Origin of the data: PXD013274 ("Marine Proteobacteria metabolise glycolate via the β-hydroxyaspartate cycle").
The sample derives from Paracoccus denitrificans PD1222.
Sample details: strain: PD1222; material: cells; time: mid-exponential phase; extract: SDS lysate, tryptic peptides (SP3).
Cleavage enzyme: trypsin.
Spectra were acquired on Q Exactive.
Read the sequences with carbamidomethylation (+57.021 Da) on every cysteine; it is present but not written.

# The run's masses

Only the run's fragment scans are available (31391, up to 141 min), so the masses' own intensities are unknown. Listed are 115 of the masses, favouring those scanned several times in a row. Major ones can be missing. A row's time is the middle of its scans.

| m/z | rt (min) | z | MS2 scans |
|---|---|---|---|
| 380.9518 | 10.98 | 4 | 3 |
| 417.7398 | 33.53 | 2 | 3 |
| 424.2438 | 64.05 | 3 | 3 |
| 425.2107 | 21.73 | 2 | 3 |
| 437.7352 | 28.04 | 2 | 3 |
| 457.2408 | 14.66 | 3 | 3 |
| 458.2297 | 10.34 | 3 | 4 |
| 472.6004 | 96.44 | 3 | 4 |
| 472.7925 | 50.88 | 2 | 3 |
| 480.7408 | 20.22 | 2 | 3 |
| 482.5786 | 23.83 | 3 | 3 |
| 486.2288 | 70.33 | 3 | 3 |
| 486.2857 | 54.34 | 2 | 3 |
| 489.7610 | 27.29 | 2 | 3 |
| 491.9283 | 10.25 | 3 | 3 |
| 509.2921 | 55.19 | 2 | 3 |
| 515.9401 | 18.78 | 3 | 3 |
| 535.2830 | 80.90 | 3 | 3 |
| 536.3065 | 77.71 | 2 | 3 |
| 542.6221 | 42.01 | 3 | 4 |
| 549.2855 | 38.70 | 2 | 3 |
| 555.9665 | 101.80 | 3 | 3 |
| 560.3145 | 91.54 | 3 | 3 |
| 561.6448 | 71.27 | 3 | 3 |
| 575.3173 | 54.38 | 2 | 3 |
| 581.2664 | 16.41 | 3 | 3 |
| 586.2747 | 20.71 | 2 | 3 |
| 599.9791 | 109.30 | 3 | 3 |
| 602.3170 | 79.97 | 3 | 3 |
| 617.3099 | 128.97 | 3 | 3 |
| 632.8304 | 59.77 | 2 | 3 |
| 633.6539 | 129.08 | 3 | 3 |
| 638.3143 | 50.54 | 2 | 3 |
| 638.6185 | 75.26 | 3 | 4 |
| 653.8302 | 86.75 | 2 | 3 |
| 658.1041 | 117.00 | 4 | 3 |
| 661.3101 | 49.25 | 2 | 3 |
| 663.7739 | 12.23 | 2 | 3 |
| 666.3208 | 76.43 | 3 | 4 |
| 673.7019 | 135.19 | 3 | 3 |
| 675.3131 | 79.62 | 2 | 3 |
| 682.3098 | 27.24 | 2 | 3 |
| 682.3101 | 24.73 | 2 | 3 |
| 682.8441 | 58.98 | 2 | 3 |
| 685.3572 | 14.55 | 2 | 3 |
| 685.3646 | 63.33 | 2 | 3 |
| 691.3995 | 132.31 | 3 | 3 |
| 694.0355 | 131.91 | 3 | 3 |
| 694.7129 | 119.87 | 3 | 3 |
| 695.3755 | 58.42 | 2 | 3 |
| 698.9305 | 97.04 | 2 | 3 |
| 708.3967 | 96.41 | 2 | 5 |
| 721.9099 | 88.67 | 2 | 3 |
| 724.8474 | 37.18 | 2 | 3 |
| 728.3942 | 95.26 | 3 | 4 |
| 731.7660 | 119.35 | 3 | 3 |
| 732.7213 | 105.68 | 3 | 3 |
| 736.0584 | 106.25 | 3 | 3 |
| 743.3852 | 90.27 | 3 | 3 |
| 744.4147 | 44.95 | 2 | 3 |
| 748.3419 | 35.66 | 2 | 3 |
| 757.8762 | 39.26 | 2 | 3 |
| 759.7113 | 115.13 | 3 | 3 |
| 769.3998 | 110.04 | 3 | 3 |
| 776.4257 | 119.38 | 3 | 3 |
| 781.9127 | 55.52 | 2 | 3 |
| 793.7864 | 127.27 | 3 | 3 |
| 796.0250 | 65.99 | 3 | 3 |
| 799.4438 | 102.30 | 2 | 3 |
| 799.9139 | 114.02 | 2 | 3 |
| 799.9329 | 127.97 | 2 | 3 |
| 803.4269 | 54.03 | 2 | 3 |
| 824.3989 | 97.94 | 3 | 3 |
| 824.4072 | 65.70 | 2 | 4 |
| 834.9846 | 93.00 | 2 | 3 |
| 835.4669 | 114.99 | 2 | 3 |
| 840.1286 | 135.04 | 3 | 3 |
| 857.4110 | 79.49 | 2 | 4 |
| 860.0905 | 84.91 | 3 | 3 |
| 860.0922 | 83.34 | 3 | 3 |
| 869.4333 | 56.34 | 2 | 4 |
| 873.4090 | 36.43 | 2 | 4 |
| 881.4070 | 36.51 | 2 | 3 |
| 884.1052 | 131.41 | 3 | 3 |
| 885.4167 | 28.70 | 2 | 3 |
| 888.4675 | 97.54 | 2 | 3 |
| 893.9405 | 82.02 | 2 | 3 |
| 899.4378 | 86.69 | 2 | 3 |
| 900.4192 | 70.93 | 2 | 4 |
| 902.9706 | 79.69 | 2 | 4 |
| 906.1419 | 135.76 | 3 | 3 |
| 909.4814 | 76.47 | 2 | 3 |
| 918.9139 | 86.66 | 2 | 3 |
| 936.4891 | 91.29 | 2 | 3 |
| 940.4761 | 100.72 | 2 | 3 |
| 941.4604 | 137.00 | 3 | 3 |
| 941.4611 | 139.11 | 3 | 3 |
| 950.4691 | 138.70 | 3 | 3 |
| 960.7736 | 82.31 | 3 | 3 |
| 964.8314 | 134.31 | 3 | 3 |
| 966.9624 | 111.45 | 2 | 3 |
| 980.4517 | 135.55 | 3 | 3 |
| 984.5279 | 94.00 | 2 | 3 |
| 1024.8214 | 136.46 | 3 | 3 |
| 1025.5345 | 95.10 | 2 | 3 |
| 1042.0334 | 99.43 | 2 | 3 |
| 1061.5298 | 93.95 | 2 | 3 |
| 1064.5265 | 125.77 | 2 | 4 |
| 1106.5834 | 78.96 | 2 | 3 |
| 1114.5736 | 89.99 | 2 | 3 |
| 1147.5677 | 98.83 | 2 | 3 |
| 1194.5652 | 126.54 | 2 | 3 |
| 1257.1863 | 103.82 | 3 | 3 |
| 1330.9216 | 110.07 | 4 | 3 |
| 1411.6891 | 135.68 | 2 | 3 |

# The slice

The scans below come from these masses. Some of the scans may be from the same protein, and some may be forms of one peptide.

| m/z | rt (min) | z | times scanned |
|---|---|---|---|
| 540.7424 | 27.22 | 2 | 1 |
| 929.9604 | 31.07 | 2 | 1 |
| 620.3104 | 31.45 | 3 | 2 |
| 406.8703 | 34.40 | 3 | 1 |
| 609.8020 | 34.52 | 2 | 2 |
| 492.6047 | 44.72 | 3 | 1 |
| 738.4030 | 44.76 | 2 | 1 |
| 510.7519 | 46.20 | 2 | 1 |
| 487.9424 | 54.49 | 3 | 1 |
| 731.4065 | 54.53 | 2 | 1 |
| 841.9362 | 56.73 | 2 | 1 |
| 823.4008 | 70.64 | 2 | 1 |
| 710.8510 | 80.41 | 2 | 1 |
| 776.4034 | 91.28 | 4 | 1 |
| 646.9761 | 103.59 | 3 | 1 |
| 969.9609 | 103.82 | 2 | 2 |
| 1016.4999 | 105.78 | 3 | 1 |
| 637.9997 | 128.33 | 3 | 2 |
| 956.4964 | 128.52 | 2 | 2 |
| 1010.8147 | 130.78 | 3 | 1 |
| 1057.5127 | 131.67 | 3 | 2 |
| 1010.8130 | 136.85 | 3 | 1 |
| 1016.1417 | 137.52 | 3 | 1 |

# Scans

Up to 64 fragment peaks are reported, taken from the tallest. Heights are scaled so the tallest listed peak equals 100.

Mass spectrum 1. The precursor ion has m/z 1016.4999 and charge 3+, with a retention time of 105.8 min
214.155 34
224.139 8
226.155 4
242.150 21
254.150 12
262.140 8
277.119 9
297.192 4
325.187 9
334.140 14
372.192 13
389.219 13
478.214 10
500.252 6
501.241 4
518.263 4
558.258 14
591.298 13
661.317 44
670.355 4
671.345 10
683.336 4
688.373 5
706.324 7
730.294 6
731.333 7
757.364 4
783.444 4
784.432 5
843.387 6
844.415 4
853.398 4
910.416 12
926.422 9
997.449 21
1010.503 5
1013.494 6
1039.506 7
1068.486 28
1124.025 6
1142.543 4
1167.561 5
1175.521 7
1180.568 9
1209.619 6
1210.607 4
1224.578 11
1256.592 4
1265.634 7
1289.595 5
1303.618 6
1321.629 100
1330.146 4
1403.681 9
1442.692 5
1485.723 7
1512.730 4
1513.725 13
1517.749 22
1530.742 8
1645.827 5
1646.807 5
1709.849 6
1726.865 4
Rank 1: QLFEGLLNEDDKGAPVPGVASGFDLSEDK
Estimated probability: 99%
Marked peaks: a(2) (214.155); b(2)-H2O (224.139); b(2) (242.150); internal VPG (254.150); y(2) (262.140); internal FE (277.119); internal GAPV (325.187); internal FEG (334.140); b(3)-NH3 (372.192); b(3) (389.219); y(4) (478.214); b(4)-H2O (500.252); b(4) (518.263); b(5)-NH3 (558.258); y(5) (591.298); y(13)++ (661.317); b(6)-H2O (670.355); b(6)-NH3 (671.345); b(6) (688.373); y(6) (706.324); b(14)-NH3++ (757.364); b(7)-H2O (783.444); b(7)-NH3 (784.432); y(7) (853.398); y(8) (910.416); y(9) (997.449); prec-H2O+++ (1010.503); y(10) (1068.486); y(22)++ (1124.025); b(10)-NH3 (1142.543); y(11) (1167.561); y(23)++ (1180.568); y(12) (1224.578); b(11)-H2O (1256.592); y(13)-H2O (1303.618); y(13) (1321.629); y(26)++ (1330.146); y(27)++ (1403.681); b(13)-NH3 (1442.692); b(14)-H2O (1512.730); b(14)-NH3 (1513.725); y(15) (1517.749); b(14) (1530.742); b(16)-NH3 (1709.849); b(16) (1726.865)

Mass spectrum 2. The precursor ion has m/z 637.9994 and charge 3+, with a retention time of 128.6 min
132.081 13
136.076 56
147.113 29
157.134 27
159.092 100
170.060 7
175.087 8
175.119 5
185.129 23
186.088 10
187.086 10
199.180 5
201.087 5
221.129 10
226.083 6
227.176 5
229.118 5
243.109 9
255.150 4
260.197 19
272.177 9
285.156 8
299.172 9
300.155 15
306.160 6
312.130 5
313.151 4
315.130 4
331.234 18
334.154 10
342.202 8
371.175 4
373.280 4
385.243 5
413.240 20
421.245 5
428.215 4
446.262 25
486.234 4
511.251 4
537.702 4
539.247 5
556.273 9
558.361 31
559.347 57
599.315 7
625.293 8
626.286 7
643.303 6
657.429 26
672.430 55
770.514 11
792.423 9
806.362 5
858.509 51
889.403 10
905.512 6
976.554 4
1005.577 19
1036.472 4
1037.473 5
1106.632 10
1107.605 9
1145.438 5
Rank 1: LAENQSYTFWLLDAIK
Estimated probability: 99%
Marked peaks: immonium Y (136.076); y(1) (147.113); a(2) (157.134); immonium W (159.092); b(2) (185.129); internal LL-CO (199.180); internal AE (201.087); internal LL (227.176); internal LD (229.118); internal NQ (243.109); y(2) (260.197); internal LDA (300.155); internal FW-CO (306.160); internal AEN (315.130); y(3) (331.234); internal FW (334.154); internal LLD (342.202); internal LLDA (413.240); y(7)-NH3++ (421.245); b(4) (428.215); y(4) (446.262); b(5)-NH3 (539.247); b(5) (556.273); y(5) (559.347); b(6)-H2O (625.293); b(6) (643.303); y(6) (672.430); b(7) (806.362); y(7) (858.509); b(8)-H2O (889.403); y(8) (1005.577); b(9)-H2O (1036.472); b(9)-H2O M+1 (1037.473); y(9) (1106.632)

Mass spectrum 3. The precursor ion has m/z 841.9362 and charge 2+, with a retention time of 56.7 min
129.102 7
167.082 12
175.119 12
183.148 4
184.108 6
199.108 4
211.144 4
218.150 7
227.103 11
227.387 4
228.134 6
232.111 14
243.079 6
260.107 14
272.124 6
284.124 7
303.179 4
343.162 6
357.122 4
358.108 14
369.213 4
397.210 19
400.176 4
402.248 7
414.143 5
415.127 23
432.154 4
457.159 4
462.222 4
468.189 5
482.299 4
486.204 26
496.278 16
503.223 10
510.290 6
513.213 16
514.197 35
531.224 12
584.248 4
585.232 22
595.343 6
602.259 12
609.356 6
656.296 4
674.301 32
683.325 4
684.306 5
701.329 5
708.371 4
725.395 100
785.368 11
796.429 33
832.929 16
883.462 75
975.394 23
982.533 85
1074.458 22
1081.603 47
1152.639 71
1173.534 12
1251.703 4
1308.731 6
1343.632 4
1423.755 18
Rank 1: QMDGVAVVSAPPEVQR
Estimated probability: 90%
Marked peaks: y(1) (175.119); internal PE-CO (199.108); internal PE (227.103); internal VQ (228.134); a(2) (232.111); b(2)-NH3 (243.079); b(2) (260.107); internal DGV (272.124); y(2) (303.179); internal DGVA (343.162); b(3)-H2O (357.122); b(3)-NH3 (358.108); y(3) (402.248); b(4)-H2O (414.143); b(4)-NH3 (415.127); b(4) (432.154); b(5)-H2O (513.213); b(5)-NH3 (514.197); b(5) (531.224); b(6)-H2O (584.248); b(6)-NH3 (585.232); b(6) (602.259); b(7)-H2O (683.325); b(7)-NH3 (684.306); b(7) (701.329); y(6)-NH3 (708.371); y(6) (725.395); y(7) (796.429); prec-H2O++ (832.929); y(8) (883.462); y(9) (982.533); y(10) (1081.603); y(11) (1152.639); y(12) (1251.703); y(13) (1308.731); y(14) (1423.755)
Probable second peptide in the scan: IPEGLVVGEDPDEDAK/2 at m/z 841.91, with b(2) (211.144); y(2) (218.150); b(4) (397.210); y(4) (462.222); b(5) (510.290); y(6) (674.301); y(9) (975.394); y(10) (1074.458); y(11) (1173.534); y(13) (1343.632)

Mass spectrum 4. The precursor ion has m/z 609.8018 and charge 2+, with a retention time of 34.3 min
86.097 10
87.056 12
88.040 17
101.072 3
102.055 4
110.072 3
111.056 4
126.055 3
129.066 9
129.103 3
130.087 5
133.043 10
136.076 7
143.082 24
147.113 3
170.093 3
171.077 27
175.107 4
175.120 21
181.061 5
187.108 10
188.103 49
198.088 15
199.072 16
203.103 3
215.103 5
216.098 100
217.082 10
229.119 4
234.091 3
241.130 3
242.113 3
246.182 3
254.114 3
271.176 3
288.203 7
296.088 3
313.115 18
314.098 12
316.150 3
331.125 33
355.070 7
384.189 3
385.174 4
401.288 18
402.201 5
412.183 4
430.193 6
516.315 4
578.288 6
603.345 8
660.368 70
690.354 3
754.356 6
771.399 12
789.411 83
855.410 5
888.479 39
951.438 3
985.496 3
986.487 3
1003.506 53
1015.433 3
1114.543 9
Rank 1: NTDVEGSDIIR
Estimated probability: 90%
Close rivals: NTDVEGSDILR [10%]
These differ only by I and L, which have the same mass.
Marked peaks for the leading candidate: immonium L/I (86.097); a(1) (87.056); immonium D (88.040); immonium E (102.055); y(1) (175.120); internal DV-CO (187.108); a(2) (188.103); b(2)-H2O (198.088); b(2)-NH3 (199.072); internal DV (215.103); b(2) (216.098); internal TD (217.082); internal VE (229.119); y(2)-NH3 (271.176); y(2) (288.203); b(3)-H2O (313.115); b(3)-NH3 (314.098); internal TDV (316.150); b(3) (331.125); y(3) (401.288); a(4) (402.201); b(4)-H2O (412.183); b(4) (430.193); y(4) (516.315); y(5) (603.345); y(6) (660.368); y(7)-H2O (771.399); y(7) (789.411); y(8) (888.479); y(9)-H2O (985.496); y(9)-NH3 (986.487); y(9) (1003.506)

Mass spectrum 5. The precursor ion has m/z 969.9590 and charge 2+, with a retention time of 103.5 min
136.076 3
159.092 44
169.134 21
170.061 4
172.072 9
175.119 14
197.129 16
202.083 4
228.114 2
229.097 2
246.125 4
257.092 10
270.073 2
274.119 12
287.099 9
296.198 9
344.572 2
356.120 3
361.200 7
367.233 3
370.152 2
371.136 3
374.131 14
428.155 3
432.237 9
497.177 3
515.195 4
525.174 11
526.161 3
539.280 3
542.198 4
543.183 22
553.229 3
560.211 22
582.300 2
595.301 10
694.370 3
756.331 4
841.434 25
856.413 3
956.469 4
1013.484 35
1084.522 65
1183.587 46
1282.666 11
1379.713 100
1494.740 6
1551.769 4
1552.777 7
Rank 1: WSNGDPVVAGDFVYAWR
Estimated probability: 99%
Marked peaks: immonium Y (136.076); immonium W (159.092); internal PV-CO (169.134); internal NG (172.072); y(1) (175.119); internal PV (197.129); internal SN (202.083); a(2) (246.125); b(2) (274.119); internal NGD (287.099); internal PVV (296.198); y(2) (361.200); internal PVVA (367.233); b(3)-H2O (370.152); b(3)-NH3 (371.136); internal SNGD (374.131); b(4)-NH3 (428.155); y(3) (432.237); internal PVVAGD (539.280); b(5)-H2O (542.198); b(5)-NH3 (543.183); b(5) (560.211); y(4) (595.301); y(5) (694.370); b(7) (756.331); y(6) (841.434); y(7) (956.469); y(8) (1013.484); y(9) (1084.522); y(10) (1183.587); y(11) (1282.666); y(12) (1379.713); y(13) (1494.740); y(14) (1551.769); y(14) M+1 (1552.777)

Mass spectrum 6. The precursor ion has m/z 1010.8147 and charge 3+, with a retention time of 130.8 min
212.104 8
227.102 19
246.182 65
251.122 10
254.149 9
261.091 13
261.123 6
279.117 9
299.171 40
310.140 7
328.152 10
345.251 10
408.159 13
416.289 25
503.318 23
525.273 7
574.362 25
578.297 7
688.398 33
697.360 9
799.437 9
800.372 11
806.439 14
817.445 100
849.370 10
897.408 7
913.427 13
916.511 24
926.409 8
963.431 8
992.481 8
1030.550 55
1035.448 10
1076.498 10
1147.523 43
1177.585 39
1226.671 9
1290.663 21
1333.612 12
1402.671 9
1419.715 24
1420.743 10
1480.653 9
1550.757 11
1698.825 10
Rank 1: LANPETASEYAWFMELM[Oxidation]NVENASAVVK
Estimated probability: 99%
Marked peaks: internal NP (212.104); internal PE (227.102); y(2) (246.182); internal FM-CO (251.122); internal ME (261.091); internal FM (279.117); b(3) (299.171); internal PET-H2O (310.140); internal PET (328.152); y(3) (345.251); internal FME (408.159); y(4) (416.289); y(5) (503.318); b(5) (525.273); y(6) (574.362); y(7) (688.398); b(7) (697.360); y(8)-H2O (799.437); y(8) (817.445); b(9) (913.427); y(9) (916.511); y(10) (1030.550); b(10) (1076.498); b(11) (1147.523); y(11) (1177.585); y(12)-CH4SO (1226.671); y(12) (1290.663); b(12) (1333.612); y(13)-NH3 (1402.671); y(13) (1419.715); b(13) (1480.653); y(14) (1550.757)

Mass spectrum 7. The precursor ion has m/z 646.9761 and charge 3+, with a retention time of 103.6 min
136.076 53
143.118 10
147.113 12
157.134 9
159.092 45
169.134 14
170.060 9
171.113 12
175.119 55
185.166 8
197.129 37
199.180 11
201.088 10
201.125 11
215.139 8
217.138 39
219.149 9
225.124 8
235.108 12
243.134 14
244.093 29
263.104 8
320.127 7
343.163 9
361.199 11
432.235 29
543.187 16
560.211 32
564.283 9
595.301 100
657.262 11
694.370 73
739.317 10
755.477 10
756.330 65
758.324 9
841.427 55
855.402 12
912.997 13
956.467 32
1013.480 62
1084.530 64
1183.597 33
The same neutral mass as scan 5, in a different charge state and at about the same time. Recurring here: scan 5's y(3), y(4), y(5), y(6), y(7), y(8), y(9) and y(10).
Rank 1: WSNGDPVVAGDFVYAWR
Estimated probability: 99%
Marked peaks: immonium Y (136.076); internal VA-CO (143.118); immonium W (159.092); internal PV-CO (169.134); internal VA (171.113); y(1) (175.119); internal PV (197.129); internal YA (235.108); internal AGD (244.093); internal DF (263.104); internal GDF (320.127); internal VAGD (343.163); y(2) (361.199); y(3) (432.235); b(5)-NH3 (543.187); b(5) (560.211); y(4) (595.301); b(6) (657.262); y(5) (694.370); b(7)-NH3 (739.317); b(7) (756.330); y(6) (841.427); b(8) (855.402); y(7) (956.467); y(8) (1013.480); y(9) (1084.530); y(10) (1183.597)

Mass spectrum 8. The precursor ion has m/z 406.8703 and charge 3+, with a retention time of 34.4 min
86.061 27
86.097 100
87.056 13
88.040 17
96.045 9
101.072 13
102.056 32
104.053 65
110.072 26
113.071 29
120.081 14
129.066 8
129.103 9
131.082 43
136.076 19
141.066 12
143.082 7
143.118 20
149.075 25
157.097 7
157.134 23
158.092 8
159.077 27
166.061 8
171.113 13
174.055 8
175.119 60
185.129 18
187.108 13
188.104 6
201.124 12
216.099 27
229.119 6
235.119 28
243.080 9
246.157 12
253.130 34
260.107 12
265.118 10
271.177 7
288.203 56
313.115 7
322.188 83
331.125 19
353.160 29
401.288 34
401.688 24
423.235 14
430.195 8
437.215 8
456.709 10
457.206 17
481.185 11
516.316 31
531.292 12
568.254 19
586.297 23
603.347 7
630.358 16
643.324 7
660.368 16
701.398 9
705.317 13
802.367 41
Same neutral mass as scan 4, at another charge and at about the same time. The peaks in common include that scan's b(3), b(4), y(1), y(2), y(3), y(4), y(5) and y(6).
Rank 1: NTDVEGSDIIR
Estimated probability: 90%
Close rivals: NTDVEGSDILR [10%]
These differ only by I and L, which have the same mass.
Marked peaks for the leading candidate: immonium L/I (86.097); a(1) (87.056); immonium D (88.040); immonium E (102.056); y(1)-NH3 (158.092); y(1) (175.119); a(2) (188.104); b(2) (216.099); y(2)-NH3 (271.177); y(2) (288.203); b(3)-H2O (313.115); b(3) (331.125); y(3) (401.288); b(4) (430.195); y(4) (516.316); y(5) (603.347); y(6) (660.368)
Probable second peptide in the scan: GTMQPHMDFR/3 at m/z 407.18, with b(2) (159.077); y(2) (322.188); y(3) (437.215); y(4) (568.254); y(5) (705.317); y(6) (802.367)

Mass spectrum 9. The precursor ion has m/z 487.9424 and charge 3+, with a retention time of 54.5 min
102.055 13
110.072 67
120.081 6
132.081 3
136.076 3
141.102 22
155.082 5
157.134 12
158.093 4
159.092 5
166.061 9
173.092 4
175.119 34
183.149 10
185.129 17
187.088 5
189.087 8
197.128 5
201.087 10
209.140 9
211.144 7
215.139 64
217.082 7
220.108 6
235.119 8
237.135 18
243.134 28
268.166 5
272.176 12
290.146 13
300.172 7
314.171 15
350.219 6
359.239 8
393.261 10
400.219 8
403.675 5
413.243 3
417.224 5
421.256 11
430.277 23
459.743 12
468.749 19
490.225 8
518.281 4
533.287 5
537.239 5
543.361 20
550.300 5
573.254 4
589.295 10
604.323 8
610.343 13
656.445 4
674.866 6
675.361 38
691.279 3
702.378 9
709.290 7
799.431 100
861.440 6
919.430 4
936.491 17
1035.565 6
Rank 1: LEAIVHPLVAEDR
Estimated probability: 99%
Marked peaks: immonium E (102.055); immonium H (110.072); internal AI-CO (157.134); y(1)-NH3 (158.093); internal EA-CO (173.092); y(1) (175.119); internal PL-CO (183.149); internal AI (185.129); internal EA (201.087); internal VH-CO (209.140); internal PL (211.144); a(2) (215.139); internal HP (235.119); internal VH (237.135); b(2) (243.134); y(2) (290.146); b(3) (314.171); internal IVH (350.219); y(7)++ (400.219); internal EAIV (413.243); internal AIVH (421.256); y(8)-H2O++ (459.743); y(8)++ (468.749); y(4) (490.225); y(9)++ (518.281); y(5) (589.295); y(11)++ (610.343); y(12)++ (674.866); y(6) (702.378); y(7) (799.431); y(8) (936.491); y(9) (1035.565)

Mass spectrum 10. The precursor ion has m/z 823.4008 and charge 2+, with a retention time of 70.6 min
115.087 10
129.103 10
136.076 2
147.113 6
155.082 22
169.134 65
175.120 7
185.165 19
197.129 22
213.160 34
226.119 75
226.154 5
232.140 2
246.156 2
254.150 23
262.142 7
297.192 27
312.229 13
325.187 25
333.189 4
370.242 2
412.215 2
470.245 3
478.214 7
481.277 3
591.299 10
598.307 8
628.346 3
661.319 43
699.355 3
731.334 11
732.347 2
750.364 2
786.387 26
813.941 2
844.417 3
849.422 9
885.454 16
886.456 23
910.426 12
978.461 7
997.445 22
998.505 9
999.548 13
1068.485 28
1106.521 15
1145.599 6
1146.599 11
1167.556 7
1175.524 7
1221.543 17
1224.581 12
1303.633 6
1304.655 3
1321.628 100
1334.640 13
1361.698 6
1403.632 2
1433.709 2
Compared with scan 1, the neutral mass is about 1401.69 Da lighter. Shared peaks include scan 1's y(4), y(5), y(9), y(10), y(11), y(12), y(13) and y(13)++.
Rank 1: GAPVPGVASGFDLSEDK
Estimated probability: 90%
Marked peaks: y(1)-H2O (129.103); y(1) (147.113); internal PG (155.082); internal PV-CO (169.134); internal PV (197.129); b(3) (226.119); internal VPG (254.150); y(2) (262.142); a(4) (297.192); b(4) (325.187); y(4) (478.214); y(5) (591.299); y(13)++ (661.319); y(16)-NH3++ (786.387); y(9) (997.445); y(10) (1068.485); y(11) (1167.556); y(12) (1224.581); y(13) (1321.628)
Probable second peptide in the scan: VLVIDGAEVNENFAR/2 at m/z 823.43, with y(1) (175.120); b(2) (213.160); y(2) (246.156); b(3) (312.229); y(7) (849.422); y(8) (978.461); y(10) (1106.521); y(11) (1221.543); y(12) (1334.640); y(13) (1433.709)

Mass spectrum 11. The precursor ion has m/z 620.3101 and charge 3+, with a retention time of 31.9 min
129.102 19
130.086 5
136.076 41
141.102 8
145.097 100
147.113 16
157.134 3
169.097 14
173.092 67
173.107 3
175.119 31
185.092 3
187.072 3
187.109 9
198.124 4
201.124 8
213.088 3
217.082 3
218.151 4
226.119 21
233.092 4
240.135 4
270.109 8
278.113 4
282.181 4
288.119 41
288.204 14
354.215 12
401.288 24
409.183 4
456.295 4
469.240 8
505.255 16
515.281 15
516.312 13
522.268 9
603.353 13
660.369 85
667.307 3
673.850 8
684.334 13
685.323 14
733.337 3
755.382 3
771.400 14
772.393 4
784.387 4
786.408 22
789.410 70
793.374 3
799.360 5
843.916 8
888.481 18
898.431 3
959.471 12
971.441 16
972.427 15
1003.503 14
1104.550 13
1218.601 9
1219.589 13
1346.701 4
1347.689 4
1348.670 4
Compared with scan 8, this peptide measures about 640.32 Da heavier. Shared peaks include that scan's y(1), y(2), y(3), y(4), y(5) and y(6). Shifted by that mass: that scan's b(3) to 971.441 (b(9) here).
Rank 1: TADPQKNTDVEGSDIIR
Estimated probability: 99%
Marked peaks: a(2) (145.097); b(2) (173.092); y(1) (175.119); internal DP-CO (185.092); internal AD (187.072); internal PQ-CO (198.124); internal DP (213.088); internal TD (217.082); internal PQ (226.119); b(3)-H2O (270.109); b(3) (288.119); y(2) (288.204); internal PQK (354.215); y(3) (401.288); internal DPQK (469.240); y(4) (516.312); y(5) (603.353); y(6) (660.369); y(12)++ (673.850); internal PQKNTD (684.334); y(7)-H2O (771.400); y(7)-NH3 (772.393); y(14)++ (786.408); y(7) (789.410); y(15)++ (843.916); y(8) (888.481); b(9) (971.441); y(9) (1003.503); y(10) (1104.550); y(11) (1218.601); y(12) (1346.701)

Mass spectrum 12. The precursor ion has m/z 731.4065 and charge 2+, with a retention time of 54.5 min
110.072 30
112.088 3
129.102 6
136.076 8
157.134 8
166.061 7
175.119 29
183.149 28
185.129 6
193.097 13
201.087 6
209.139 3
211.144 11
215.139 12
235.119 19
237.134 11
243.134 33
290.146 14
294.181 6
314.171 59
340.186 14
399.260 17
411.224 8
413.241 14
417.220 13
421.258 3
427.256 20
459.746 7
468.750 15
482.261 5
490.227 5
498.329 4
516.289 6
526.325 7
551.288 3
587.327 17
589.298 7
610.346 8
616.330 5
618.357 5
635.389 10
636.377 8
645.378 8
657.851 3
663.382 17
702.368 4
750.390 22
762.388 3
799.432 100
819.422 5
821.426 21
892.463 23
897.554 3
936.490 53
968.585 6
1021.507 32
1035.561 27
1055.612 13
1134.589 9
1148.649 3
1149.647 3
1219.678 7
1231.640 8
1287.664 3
Same neutral mass as scan 9, in a different charge state and at about the same time. Recurring here: scan 9's y(2), y(4), y(5), y(7), y(8), y(8)++, y(9) and y(11)++.
Rank 1: LEAIVHPLVAEDR
Estimated probability: 99%
Marked peaks: immonium H (110.072); immonium R-NH3 (112.088); internal AI-CO (157.134); y(1) (175.119); internal PL-CO (183.149); internal AI (185.129); internal EA (201.087); internal VH-CO (209.139); internal PL (211.144); a(2) (215.139); internal HP (235.119); internal VH (237.134); b(2) (243.134); y(2) (290.146); b(3) (314.171); a(4) (399.260); internal EAIV (413.241); internal AIVH (421.258); b(4) (427.256); y(8)-H2O++ (459.746); y(8)++ (468.750); y(4) (490.227); a(5) (498.329); b(5) (526.325); y(5) (589.298); y(11)++ (610.346); a(6) (635.389); b(6)-H2O (645.378); b(6) (663.382); y(7) (799.432); y(8) (936.490); y(9) (1035.561); y(10) (1148.649); y(10) M+1 (1149.647); y(11) (1219.678)
Probable second peptide in the scan: AGTPIEAAYAVGGGAR/2 at m/z 730.88, with y(5) (417.220); y(6) (516.289); y(7) (587.327); y(8) (750.390); y(9) (821.426); y(10) (892.463); y(11) (1021.507); y(12) (1134.589); y(13) (1231.640)

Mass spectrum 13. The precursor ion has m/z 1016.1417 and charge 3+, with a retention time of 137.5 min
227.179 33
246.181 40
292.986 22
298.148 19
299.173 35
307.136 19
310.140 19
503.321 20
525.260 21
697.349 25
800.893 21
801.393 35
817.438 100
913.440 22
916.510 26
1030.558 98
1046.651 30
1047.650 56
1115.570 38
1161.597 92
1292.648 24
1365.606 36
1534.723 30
Relative to scan 6, this peptide measures about 15.98 Da heavier. Recurring here: that scan's b(5), b(7), b(9), y(2), y(5), y(8), y(9) and y(10).
Rank 1: LANPETASEYAWFM[Oxidation]ELM[Oxidation]NVENASAVVK
Estimated probability: 70%
Close rivals: LANPETASEYAW[Oxidation]FM[Oxidation]ELMNVENASAVVK [20%]
The doubt is over which residue is modified.
Marked peaks for the leading candidate: y(2) (246.181); b(3) (299.173); y(5) (503.321); b(5) (525.260); b(7) (697.349); y(8) (817.438); b(9) (913.440); y(9) (916.510); y(10) (1030.558); y(24)-H2O++ (1365.606)

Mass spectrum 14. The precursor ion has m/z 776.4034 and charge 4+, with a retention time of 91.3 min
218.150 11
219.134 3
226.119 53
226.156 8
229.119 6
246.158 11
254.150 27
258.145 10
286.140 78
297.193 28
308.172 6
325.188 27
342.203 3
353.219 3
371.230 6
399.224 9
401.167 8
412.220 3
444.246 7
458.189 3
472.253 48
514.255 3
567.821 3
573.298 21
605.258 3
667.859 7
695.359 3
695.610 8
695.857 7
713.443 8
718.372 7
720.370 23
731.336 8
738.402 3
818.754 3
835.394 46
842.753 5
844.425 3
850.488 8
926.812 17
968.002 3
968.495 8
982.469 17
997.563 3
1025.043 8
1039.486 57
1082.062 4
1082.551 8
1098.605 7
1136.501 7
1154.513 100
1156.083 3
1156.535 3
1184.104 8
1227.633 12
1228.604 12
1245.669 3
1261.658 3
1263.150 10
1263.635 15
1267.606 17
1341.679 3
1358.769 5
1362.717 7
Rank 1: GAPVPGVASGFDLSEDKLTYTFHLRPEAK
Estimated probability: 99%
Marked peaks: y(2) (218.150); b(3) (226.119); internal VPG (254.150); internal VAS (258.145); a(4) (297.193); b(4) (325.188); internal VPGV (353.219); internal PGVAS (412.220); y(4) (444.246); y(6) (713.443); y(12)++ (738.402); y(21)+++ (818.754); y(7) (850.488); y(25)+++ (926.812); y(16)++ (968.002); y(8) (997.563); y(18)++ (1082.062); y(9) (1098.605); y(20)++ (1184.104); y(21)++ (1227.633); y(10) (1261.658); y(22)++ (1263.150); y(11) (1362.717)

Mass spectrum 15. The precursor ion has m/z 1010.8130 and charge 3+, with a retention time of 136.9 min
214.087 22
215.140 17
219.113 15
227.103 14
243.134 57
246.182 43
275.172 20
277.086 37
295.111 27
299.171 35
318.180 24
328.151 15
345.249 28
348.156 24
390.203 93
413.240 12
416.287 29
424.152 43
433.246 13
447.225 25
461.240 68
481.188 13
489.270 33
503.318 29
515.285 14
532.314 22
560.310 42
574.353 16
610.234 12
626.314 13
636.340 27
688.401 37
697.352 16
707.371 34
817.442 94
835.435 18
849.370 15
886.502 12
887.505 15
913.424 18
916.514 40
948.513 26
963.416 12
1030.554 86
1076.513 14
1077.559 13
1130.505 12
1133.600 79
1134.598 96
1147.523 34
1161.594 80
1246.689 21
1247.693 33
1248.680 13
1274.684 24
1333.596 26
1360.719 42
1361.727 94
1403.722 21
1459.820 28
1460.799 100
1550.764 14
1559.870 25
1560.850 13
Same precursor as scan 6, but 6 min later. A modification may sit on another residue here, which would move the fragments between the two sites. The peaks in common include that scan's y(4), y(5), y(6), y(7), y(8), y(9), y(10) and y(14).
Rank 1: LANPETASEYAWFM[Oxidation]ELMNVENASAVVK
Estimated probability: 99%
Marked peaks: y(2) (246.182); b(3) (299.171); internal PET (328.151); y(3) (345.249); y(4) (416.287); internal FM[Oxidation]E (424.152); internal WFM[Oxidation] (481.188); y(5) (503.318); y(6) (574.353); internal WFM[Oxidation]E (610.234); b(6) (626.314); y(7) (688.401); b(7) (697.352); y(8) (817.442); b(9) (913.424); y(9) (916.514); y(10) (1030.554); b(11)-NH3 (1130.505); b(11) (1147.523); y(11) (1161.594); y(12) (1274.684); b(12) (1333.596); y(13) (1403.722); y(14) (1550.764)
Probable second peptide in the scan: LEFAVVNLGQLQAFVDAGK/2 at m/z 1010.05, with b(2) (243.134); y(3) (275.172); b(3) (390.203); b(4) (461.240); y(5) (489.270); b(5) (560.310); y(6) (636.340); y(7) (707.371); y(8) (835.435); b(8) (886.502); y(9) (948.513); y(11) (1133.600); y(13) (1360.719)

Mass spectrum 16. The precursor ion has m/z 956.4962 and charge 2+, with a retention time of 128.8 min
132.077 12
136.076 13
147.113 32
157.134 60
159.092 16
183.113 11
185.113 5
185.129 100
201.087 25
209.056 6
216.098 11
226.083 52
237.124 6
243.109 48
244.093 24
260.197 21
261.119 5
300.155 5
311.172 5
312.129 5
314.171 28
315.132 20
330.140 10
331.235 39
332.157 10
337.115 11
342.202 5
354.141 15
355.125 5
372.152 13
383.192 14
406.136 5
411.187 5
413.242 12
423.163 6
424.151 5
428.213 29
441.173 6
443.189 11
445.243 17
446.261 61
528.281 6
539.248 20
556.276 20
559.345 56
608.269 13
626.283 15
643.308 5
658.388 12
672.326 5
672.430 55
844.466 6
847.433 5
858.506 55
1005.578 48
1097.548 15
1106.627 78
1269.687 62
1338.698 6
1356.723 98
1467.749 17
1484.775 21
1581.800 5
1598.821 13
The same neutral mass as scan 2, in a different charge state and at about the same time. Recurring here: that scan's y(2), y(3), y(4), y(5), y(6), y(7), y(8) and y(9).
Rank 1: LAENQSYTFWLLDAIK
Estimated probability: 99%
Marked peaks: immonium Y (136.076); y(1) (147.113); a(2) (157.134); immonium W (159.092); b(2) (185.129); internal AE (201.087); internal QS (216.098); internal EN-H2O (226.083); internal NQ (243.109); internal EN (244.093); y(2) (260.197); internal LDA (300.155); internal NQS-H2O (312.129); b(3) (314.171); internal AEN (315.132); internal NQS (330.140); y(3) (331.235); internal LLD (342.202); internal ENQ-H2O (354.141); internal ENQ (372.152); b(4)-NH3 (411.187); internal LLDA (413.242); b(4) (428.213); internal AENQ (443.189); y(4) (446.261); a(5) (528.281); b(5)-NH3 (539.248); b(5) (556.276); y(5) (559.345); b(6)-NH3 (626.283); b(6) (643.308); y(6) (672.430); y(7) (858.506); y(8) (1005.578); y(9) (1106.627); y(10) (1269.687); y(11) (1356.723); y(12)-NH3 (1467.749); y(12) (1484.775); y(13)-NH3 (1581.800); y(13) (1598.821)

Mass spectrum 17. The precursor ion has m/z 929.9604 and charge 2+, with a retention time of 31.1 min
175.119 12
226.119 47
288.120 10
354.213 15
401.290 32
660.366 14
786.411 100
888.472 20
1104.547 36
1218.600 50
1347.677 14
Same neutral mass as scan 11, in a different charge state. Shared peaks include that scan's b(3), y(1), y(3), y(6), y(8), y(10), y(11) and y(14)++.
Rank 1: TADPQKNTDVEGSDIIR
Estimated probability: 90%
Marked peaks: y(1) (175.119); internal PQ (226.119); b(3) (288.120); internal PQK (354.213); y(3) (401.290); y(6) (660.366); y(14)++ (786.411); y(8) (888.472); y(10) (1104.547); y(11) (1218.600)

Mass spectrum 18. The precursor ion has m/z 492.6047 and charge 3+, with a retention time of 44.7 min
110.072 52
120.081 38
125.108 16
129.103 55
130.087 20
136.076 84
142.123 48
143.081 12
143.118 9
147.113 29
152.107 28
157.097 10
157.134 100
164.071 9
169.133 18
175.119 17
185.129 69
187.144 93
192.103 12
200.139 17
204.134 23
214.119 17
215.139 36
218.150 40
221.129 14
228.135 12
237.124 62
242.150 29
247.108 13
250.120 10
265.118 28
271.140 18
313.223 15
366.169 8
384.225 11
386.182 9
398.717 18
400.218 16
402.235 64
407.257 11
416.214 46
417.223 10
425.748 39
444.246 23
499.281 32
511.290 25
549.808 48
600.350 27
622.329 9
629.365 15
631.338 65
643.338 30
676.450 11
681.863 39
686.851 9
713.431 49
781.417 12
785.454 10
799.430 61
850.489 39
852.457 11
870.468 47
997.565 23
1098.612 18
Relative to scan 14, the neutral mass is about 1626.79 Da lighter. Recurring here: scan 14's y(2), y(4), y(6), y(7), y(8) and y(9).
Rank 1: LTYTFHLRPEAK
Estimated probability: 99%
Marked peaks: immonium H (110.072); immonium F (120.081); y(1)-H2O (129.103); y(1)-NH3 (130.087); immonium Y (136.076); y(1) (147.113); a(2) (187.144); y(2)-H2O (200.139); b(2) (215.139); y(2) (218.150); internal TY-CO (237.124); internal TY-H2O (247.108); internal TY (265.118); internal TYT (366.169); internal TFH (386.182); y(7)++ (425.748); y(4) (444.246); y(8)++ (499.281); y(9)++ (549.808); y(5) (600.350); y(10)-H2O++ (622.329); y(10)++ (631.338); y(11)++ (681.863); y(6) (713.431); y(7) (850.489); y(8) (997.565); y(9) (1098.612)

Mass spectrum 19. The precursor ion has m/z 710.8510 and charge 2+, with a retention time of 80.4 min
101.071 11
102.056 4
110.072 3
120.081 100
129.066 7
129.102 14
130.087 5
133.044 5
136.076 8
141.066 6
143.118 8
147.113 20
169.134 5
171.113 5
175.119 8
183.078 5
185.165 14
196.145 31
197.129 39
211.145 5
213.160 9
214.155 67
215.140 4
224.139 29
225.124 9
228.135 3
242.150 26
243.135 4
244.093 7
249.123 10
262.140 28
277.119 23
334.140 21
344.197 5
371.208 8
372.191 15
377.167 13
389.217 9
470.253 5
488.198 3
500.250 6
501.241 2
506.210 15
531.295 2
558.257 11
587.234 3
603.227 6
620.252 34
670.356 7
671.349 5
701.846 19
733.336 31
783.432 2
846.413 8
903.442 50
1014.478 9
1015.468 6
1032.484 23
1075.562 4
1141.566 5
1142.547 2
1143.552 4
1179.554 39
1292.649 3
Against scan 1, this peptide measures about 1626.79 Da lighter. Recurring here: that scan's b(2), b(3) and y(2).
Rank 1: QLFEGLLNEDDK
Estimated probability: 99%
Marked peaks: a(1) (101.071); immonium E (102.056); immonium F (120.081); y(1)-H2O (129.102); y(1)-NH3 (130.087); internal GL-CO (143.118); y(1) (147.113); internal GL (171.113); a(2) (214.155); b(2)-H2O (224.139); b(2)-NH3 (225.124); internal LN (228.135); b(2) (242.150); internal NE (244.093); internal FE-CO (249.123); y(2) (262.140); internal FE (277.119); internal FEG (334.140); b(3)-H2O (371.208); b(3)-NH3 (372.191); y(3) (377.167); b(3) (389.217); y(4)-H2O (488.198); b(4)-H2O (500.250); y(4) (506.210); b(5)-NH3 (558.257); y(5)-NH3 (603.227); y(5) (620.252); b(6)-H2O (670.356); prec-H2O++ (701.846); y(6) (733.336); y(7) (846.413); y(8) (903.442); y(9)-H2O (1014.478); y(9) (1032.484); b(10)-NH3 (1142.547); y(10) (1179.554); y(11) (1292.649)

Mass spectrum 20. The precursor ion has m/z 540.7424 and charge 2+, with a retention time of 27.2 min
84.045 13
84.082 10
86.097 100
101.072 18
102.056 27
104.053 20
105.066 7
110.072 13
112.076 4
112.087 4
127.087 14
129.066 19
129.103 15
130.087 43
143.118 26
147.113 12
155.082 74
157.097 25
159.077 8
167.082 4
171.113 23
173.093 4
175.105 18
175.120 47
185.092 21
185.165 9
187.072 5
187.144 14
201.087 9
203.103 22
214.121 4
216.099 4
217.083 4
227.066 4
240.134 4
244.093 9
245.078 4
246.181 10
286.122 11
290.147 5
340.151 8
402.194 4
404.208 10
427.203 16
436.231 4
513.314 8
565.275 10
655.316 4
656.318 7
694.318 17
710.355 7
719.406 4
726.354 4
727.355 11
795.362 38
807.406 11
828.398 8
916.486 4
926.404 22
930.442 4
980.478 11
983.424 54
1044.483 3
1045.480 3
Rank 1: PGMTEENFR
Estimated probability: 99%
Marked peaks: immonium E-H2O (84.045); immonium E (102.056); immonium M (104.053); immonium R-NH3 (112.087); a(2) (127.087); b(2) (155.082); y(1) (175.120); b(3) (286.122); y(3) (436.231); y(4) (565.275); y(5) (694.318); y(6) (795.362); y(7) (926.404); y(8) (983.424)

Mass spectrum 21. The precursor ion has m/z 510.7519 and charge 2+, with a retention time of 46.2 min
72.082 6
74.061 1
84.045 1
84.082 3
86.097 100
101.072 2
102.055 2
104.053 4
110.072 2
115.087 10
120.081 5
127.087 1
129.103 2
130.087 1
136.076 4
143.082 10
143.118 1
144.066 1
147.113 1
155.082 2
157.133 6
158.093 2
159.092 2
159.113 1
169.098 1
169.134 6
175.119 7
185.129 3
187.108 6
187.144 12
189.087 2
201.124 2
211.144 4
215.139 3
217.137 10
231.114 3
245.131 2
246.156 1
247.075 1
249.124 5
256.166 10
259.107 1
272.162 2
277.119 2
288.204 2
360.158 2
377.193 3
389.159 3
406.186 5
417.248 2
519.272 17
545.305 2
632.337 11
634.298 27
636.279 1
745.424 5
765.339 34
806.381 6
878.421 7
Rank 1: AAIMDICAR
Estimated probability: 99%
Marked peaks: immonium L/I (86.097); immonium M (104.053); a(2) (115.087); b(2) (143.082); internal AI-CO (157.133); y(1)-NH3 (158.093); y(1) (175.119); internal AI (185.129); internal IM-CO (217.137); internal IM (245.131); y(2) (246.156); internal MD (247.075); b(3) (256.166); internal IMD (360.158); y(3)-NH3 (389.159); y(3) (406.186); y(4) (519.272); y(5) (634.298); y(6) (765.339); y(7) (878.421)
Probable second peptide in the scan: EFISQELR/2 at m/z 511.27, with b(2) (277.119); y(2) (288.204); y(3) (417.248); y(4) (545.305); y(5) (632.337); y(6) (745.424)

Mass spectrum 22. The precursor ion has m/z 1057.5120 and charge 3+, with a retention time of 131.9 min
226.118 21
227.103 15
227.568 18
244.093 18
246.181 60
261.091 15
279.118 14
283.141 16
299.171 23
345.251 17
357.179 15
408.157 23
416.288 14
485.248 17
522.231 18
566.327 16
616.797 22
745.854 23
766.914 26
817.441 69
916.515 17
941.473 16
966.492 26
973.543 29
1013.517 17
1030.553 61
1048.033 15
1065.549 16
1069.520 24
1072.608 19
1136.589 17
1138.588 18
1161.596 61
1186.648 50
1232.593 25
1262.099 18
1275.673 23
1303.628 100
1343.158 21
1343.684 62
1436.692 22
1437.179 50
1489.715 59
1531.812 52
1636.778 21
Compared with scan 6, the neutral mass is about 140.09 Da heavier. The peaks in common include scan 6's y(2), y(3), y(4), y(8), y(9) and y(10).
Rank 1: RLANPETASEYAWFMELMNVENASAVVK
Estimated probability: 90%
Marked peaks: internal PE (227.103); internal EN (244.093); y(2) (246.181); internal ME (261.091); internal FM (279.118); internal ANP (283.141); internal LAN (299.171); y(3) (345.251); internal FME (408.157); y(4) (416.288); b(11)++ (616.797); y(8) (817.441); y(9) (916.515); y(10)-NH3 (1013.517); y(10) (1030.553); b(10) (1069.520); y(11) (1161.596); b(11) (1232.593); b(12) (1303.628); b(13) (1489.715); b(14) (1636.778)

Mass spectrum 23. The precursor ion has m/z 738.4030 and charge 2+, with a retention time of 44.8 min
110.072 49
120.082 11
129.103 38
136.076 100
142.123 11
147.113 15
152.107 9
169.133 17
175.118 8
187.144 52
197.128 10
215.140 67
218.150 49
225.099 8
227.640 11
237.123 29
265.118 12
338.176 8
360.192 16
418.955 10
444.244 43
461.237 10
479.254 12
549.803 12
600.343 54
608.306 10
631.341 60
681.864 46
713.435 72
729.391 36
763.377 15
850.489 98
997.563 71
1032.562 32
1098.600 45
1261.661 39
The same neutral mass as scan 18, in a different charge state and at about the same time. Recurring here: that scan's y(5), y(6), y(7), y(8), y(9), y(9)++, y(10)++ and y(11)++.
Rank 1: LTYTFHLRPEAK
Estimated probability: 99%
Marked peaks: immonium H (110.072); immonium F (120.082); y(1)-H2O (129.103); immonium Y (136.076); y(1) (147.113); a(2) (187.144); b(2)-H2O (197.128); b(2) (215.140); y(2) (218.150); internal TY-CO (237.123); internal TY (265.118); b(3)-H2O (360.192); y(4) (444.244); b(4)-H2O (461.237); b(4) (479.254); y(9)++ (549.803); y(5) (600.343); b(5)-H2O (608.306); y(10)++ (631.341); y(11)++ (681.864); y(6) (713.435); prec-H2O++ (729.391); b(6) (763.377); y(7) (850.489); y(8) (997.563); b(8) (1032.562); y(9) (1098.600); y(10) (1261.661)

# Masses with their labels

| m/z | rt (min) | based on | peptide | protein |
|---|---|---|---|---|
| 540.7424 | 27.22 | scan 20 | PGMTEENFR | coaE |
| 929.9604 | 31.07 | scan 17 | TADPQKNTDVEGSDIIR | Extracellular solute-binding protein, family 5 (A1B1N9) |
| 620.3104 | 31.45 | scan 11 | TADPQKNTDVEGSDIIR | Extracellular solute-binding protein, family 5 (A1B1N9) |
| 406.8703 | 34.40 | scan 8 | NTDVEGSDIIR | Extracellular solute-binding protein, family 5 (A1B1N9) |
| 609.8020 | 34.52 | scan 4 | NTDVEGSDIIR | Extracellular solute-binding protein, family 5 (A1B1N9) |
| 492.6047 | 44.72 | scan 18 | LTYTFHLRPEAK | Extracellular solute-binding protein, family 5 (A1B1N9) |
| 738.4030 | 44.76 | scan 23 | LTYTFHLRPEAK | Extracellular solute-binding protein, family 5 (A1B1N9) |
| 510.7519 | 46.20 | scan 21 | AAIMDICAR | coaE |
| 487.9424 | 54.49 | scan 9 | LEAIVHPLVAEDR | coaE |
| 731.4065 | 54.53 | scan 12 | LEAIVHPLVAEDR | coaE |
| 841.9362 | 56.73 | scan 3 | QMDGVAVVSAPPEVQR | coaE |
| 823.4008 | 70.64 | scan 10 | GAPVPGVASGFDLSEDK | Extracellular solute-binding protein, family 5 (A1B1N9) |
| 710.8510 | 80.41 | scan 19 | QLFEGLLNEDDK | Extracellular solute-binding protein, family 5 (A1B1N9) |
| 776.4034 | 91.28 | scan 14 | GAPVPGVASGFDLSEDKLTYTFHLRPEAK | Extracellular solute-binding protein, family 5 (A1B1N9) |
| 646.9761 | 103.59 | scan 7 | WSNGDPVVAGDFVYAWR | Extracellular solute-binding protein, family 5 (A1B1N9) |
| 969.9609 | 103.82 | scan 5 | WSNGDPVVAGDFVYAWR | Extracellular solute-binding protein, family 5 (A1B1N9) |
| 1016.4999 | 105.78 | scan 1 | QLFEGLLNEDDKGAPVPGVASGFDLSEDK | Extracellular solute-binding protein, family 5 (A1B1N9) |
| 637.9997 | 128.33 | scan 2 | LAENQSYTFWLLDAIK | Extracellular solute-binding protein, family 5 (A1B1N9) |
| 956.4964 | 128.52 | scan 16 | LAENQSYTFWLLDAIK | Extracellular solute-binding protein, family 5 (A1B1N9) |
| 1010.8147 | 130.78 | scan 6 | LANPETASEYAWFMELM[Oxidation]NVENASAVVK | Extracellular solute-binding protein, family 5 (A1B1N9) |
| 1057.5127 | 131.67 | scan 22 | RLANPETASEYAWFMELMNVENASAVVK | Extracellular solute-binding protein, family 5 (A1B1N9) |
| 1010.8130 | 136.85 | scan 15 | LANPETASEYAWFM[Oxidation]ELMNVENASAVVK | Extracellular solute-binding protein, family 5 (A1B1N9) |
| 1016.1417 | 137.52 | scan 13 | LANPETASEYAWFM[Oxidation]ELM[Oxidation]NVENASAVVK (site uncertain) | Extracellular solute-binding protein, family 5 (A1B1N9) |

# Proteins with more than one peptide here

- Scans 1, 2, 4, 5, 6, 7, 8, 10, 11, 13, 14, 15, 16, 17, 18, 19, 22 and 23: 11 peptides of Extracellular solute-binding protein, family 5 (Pden_1328, A1B1N9). These scans cover residues 29-147 of its 534 residues.
- Scans 3, 9, 12, 20 and 21: 4 peptides of Dephospho-CoA kinase (coaE, A1B5V4). These scans cover residues 82-94, 122-137, 144-152 and 182-190 of its 198 residues.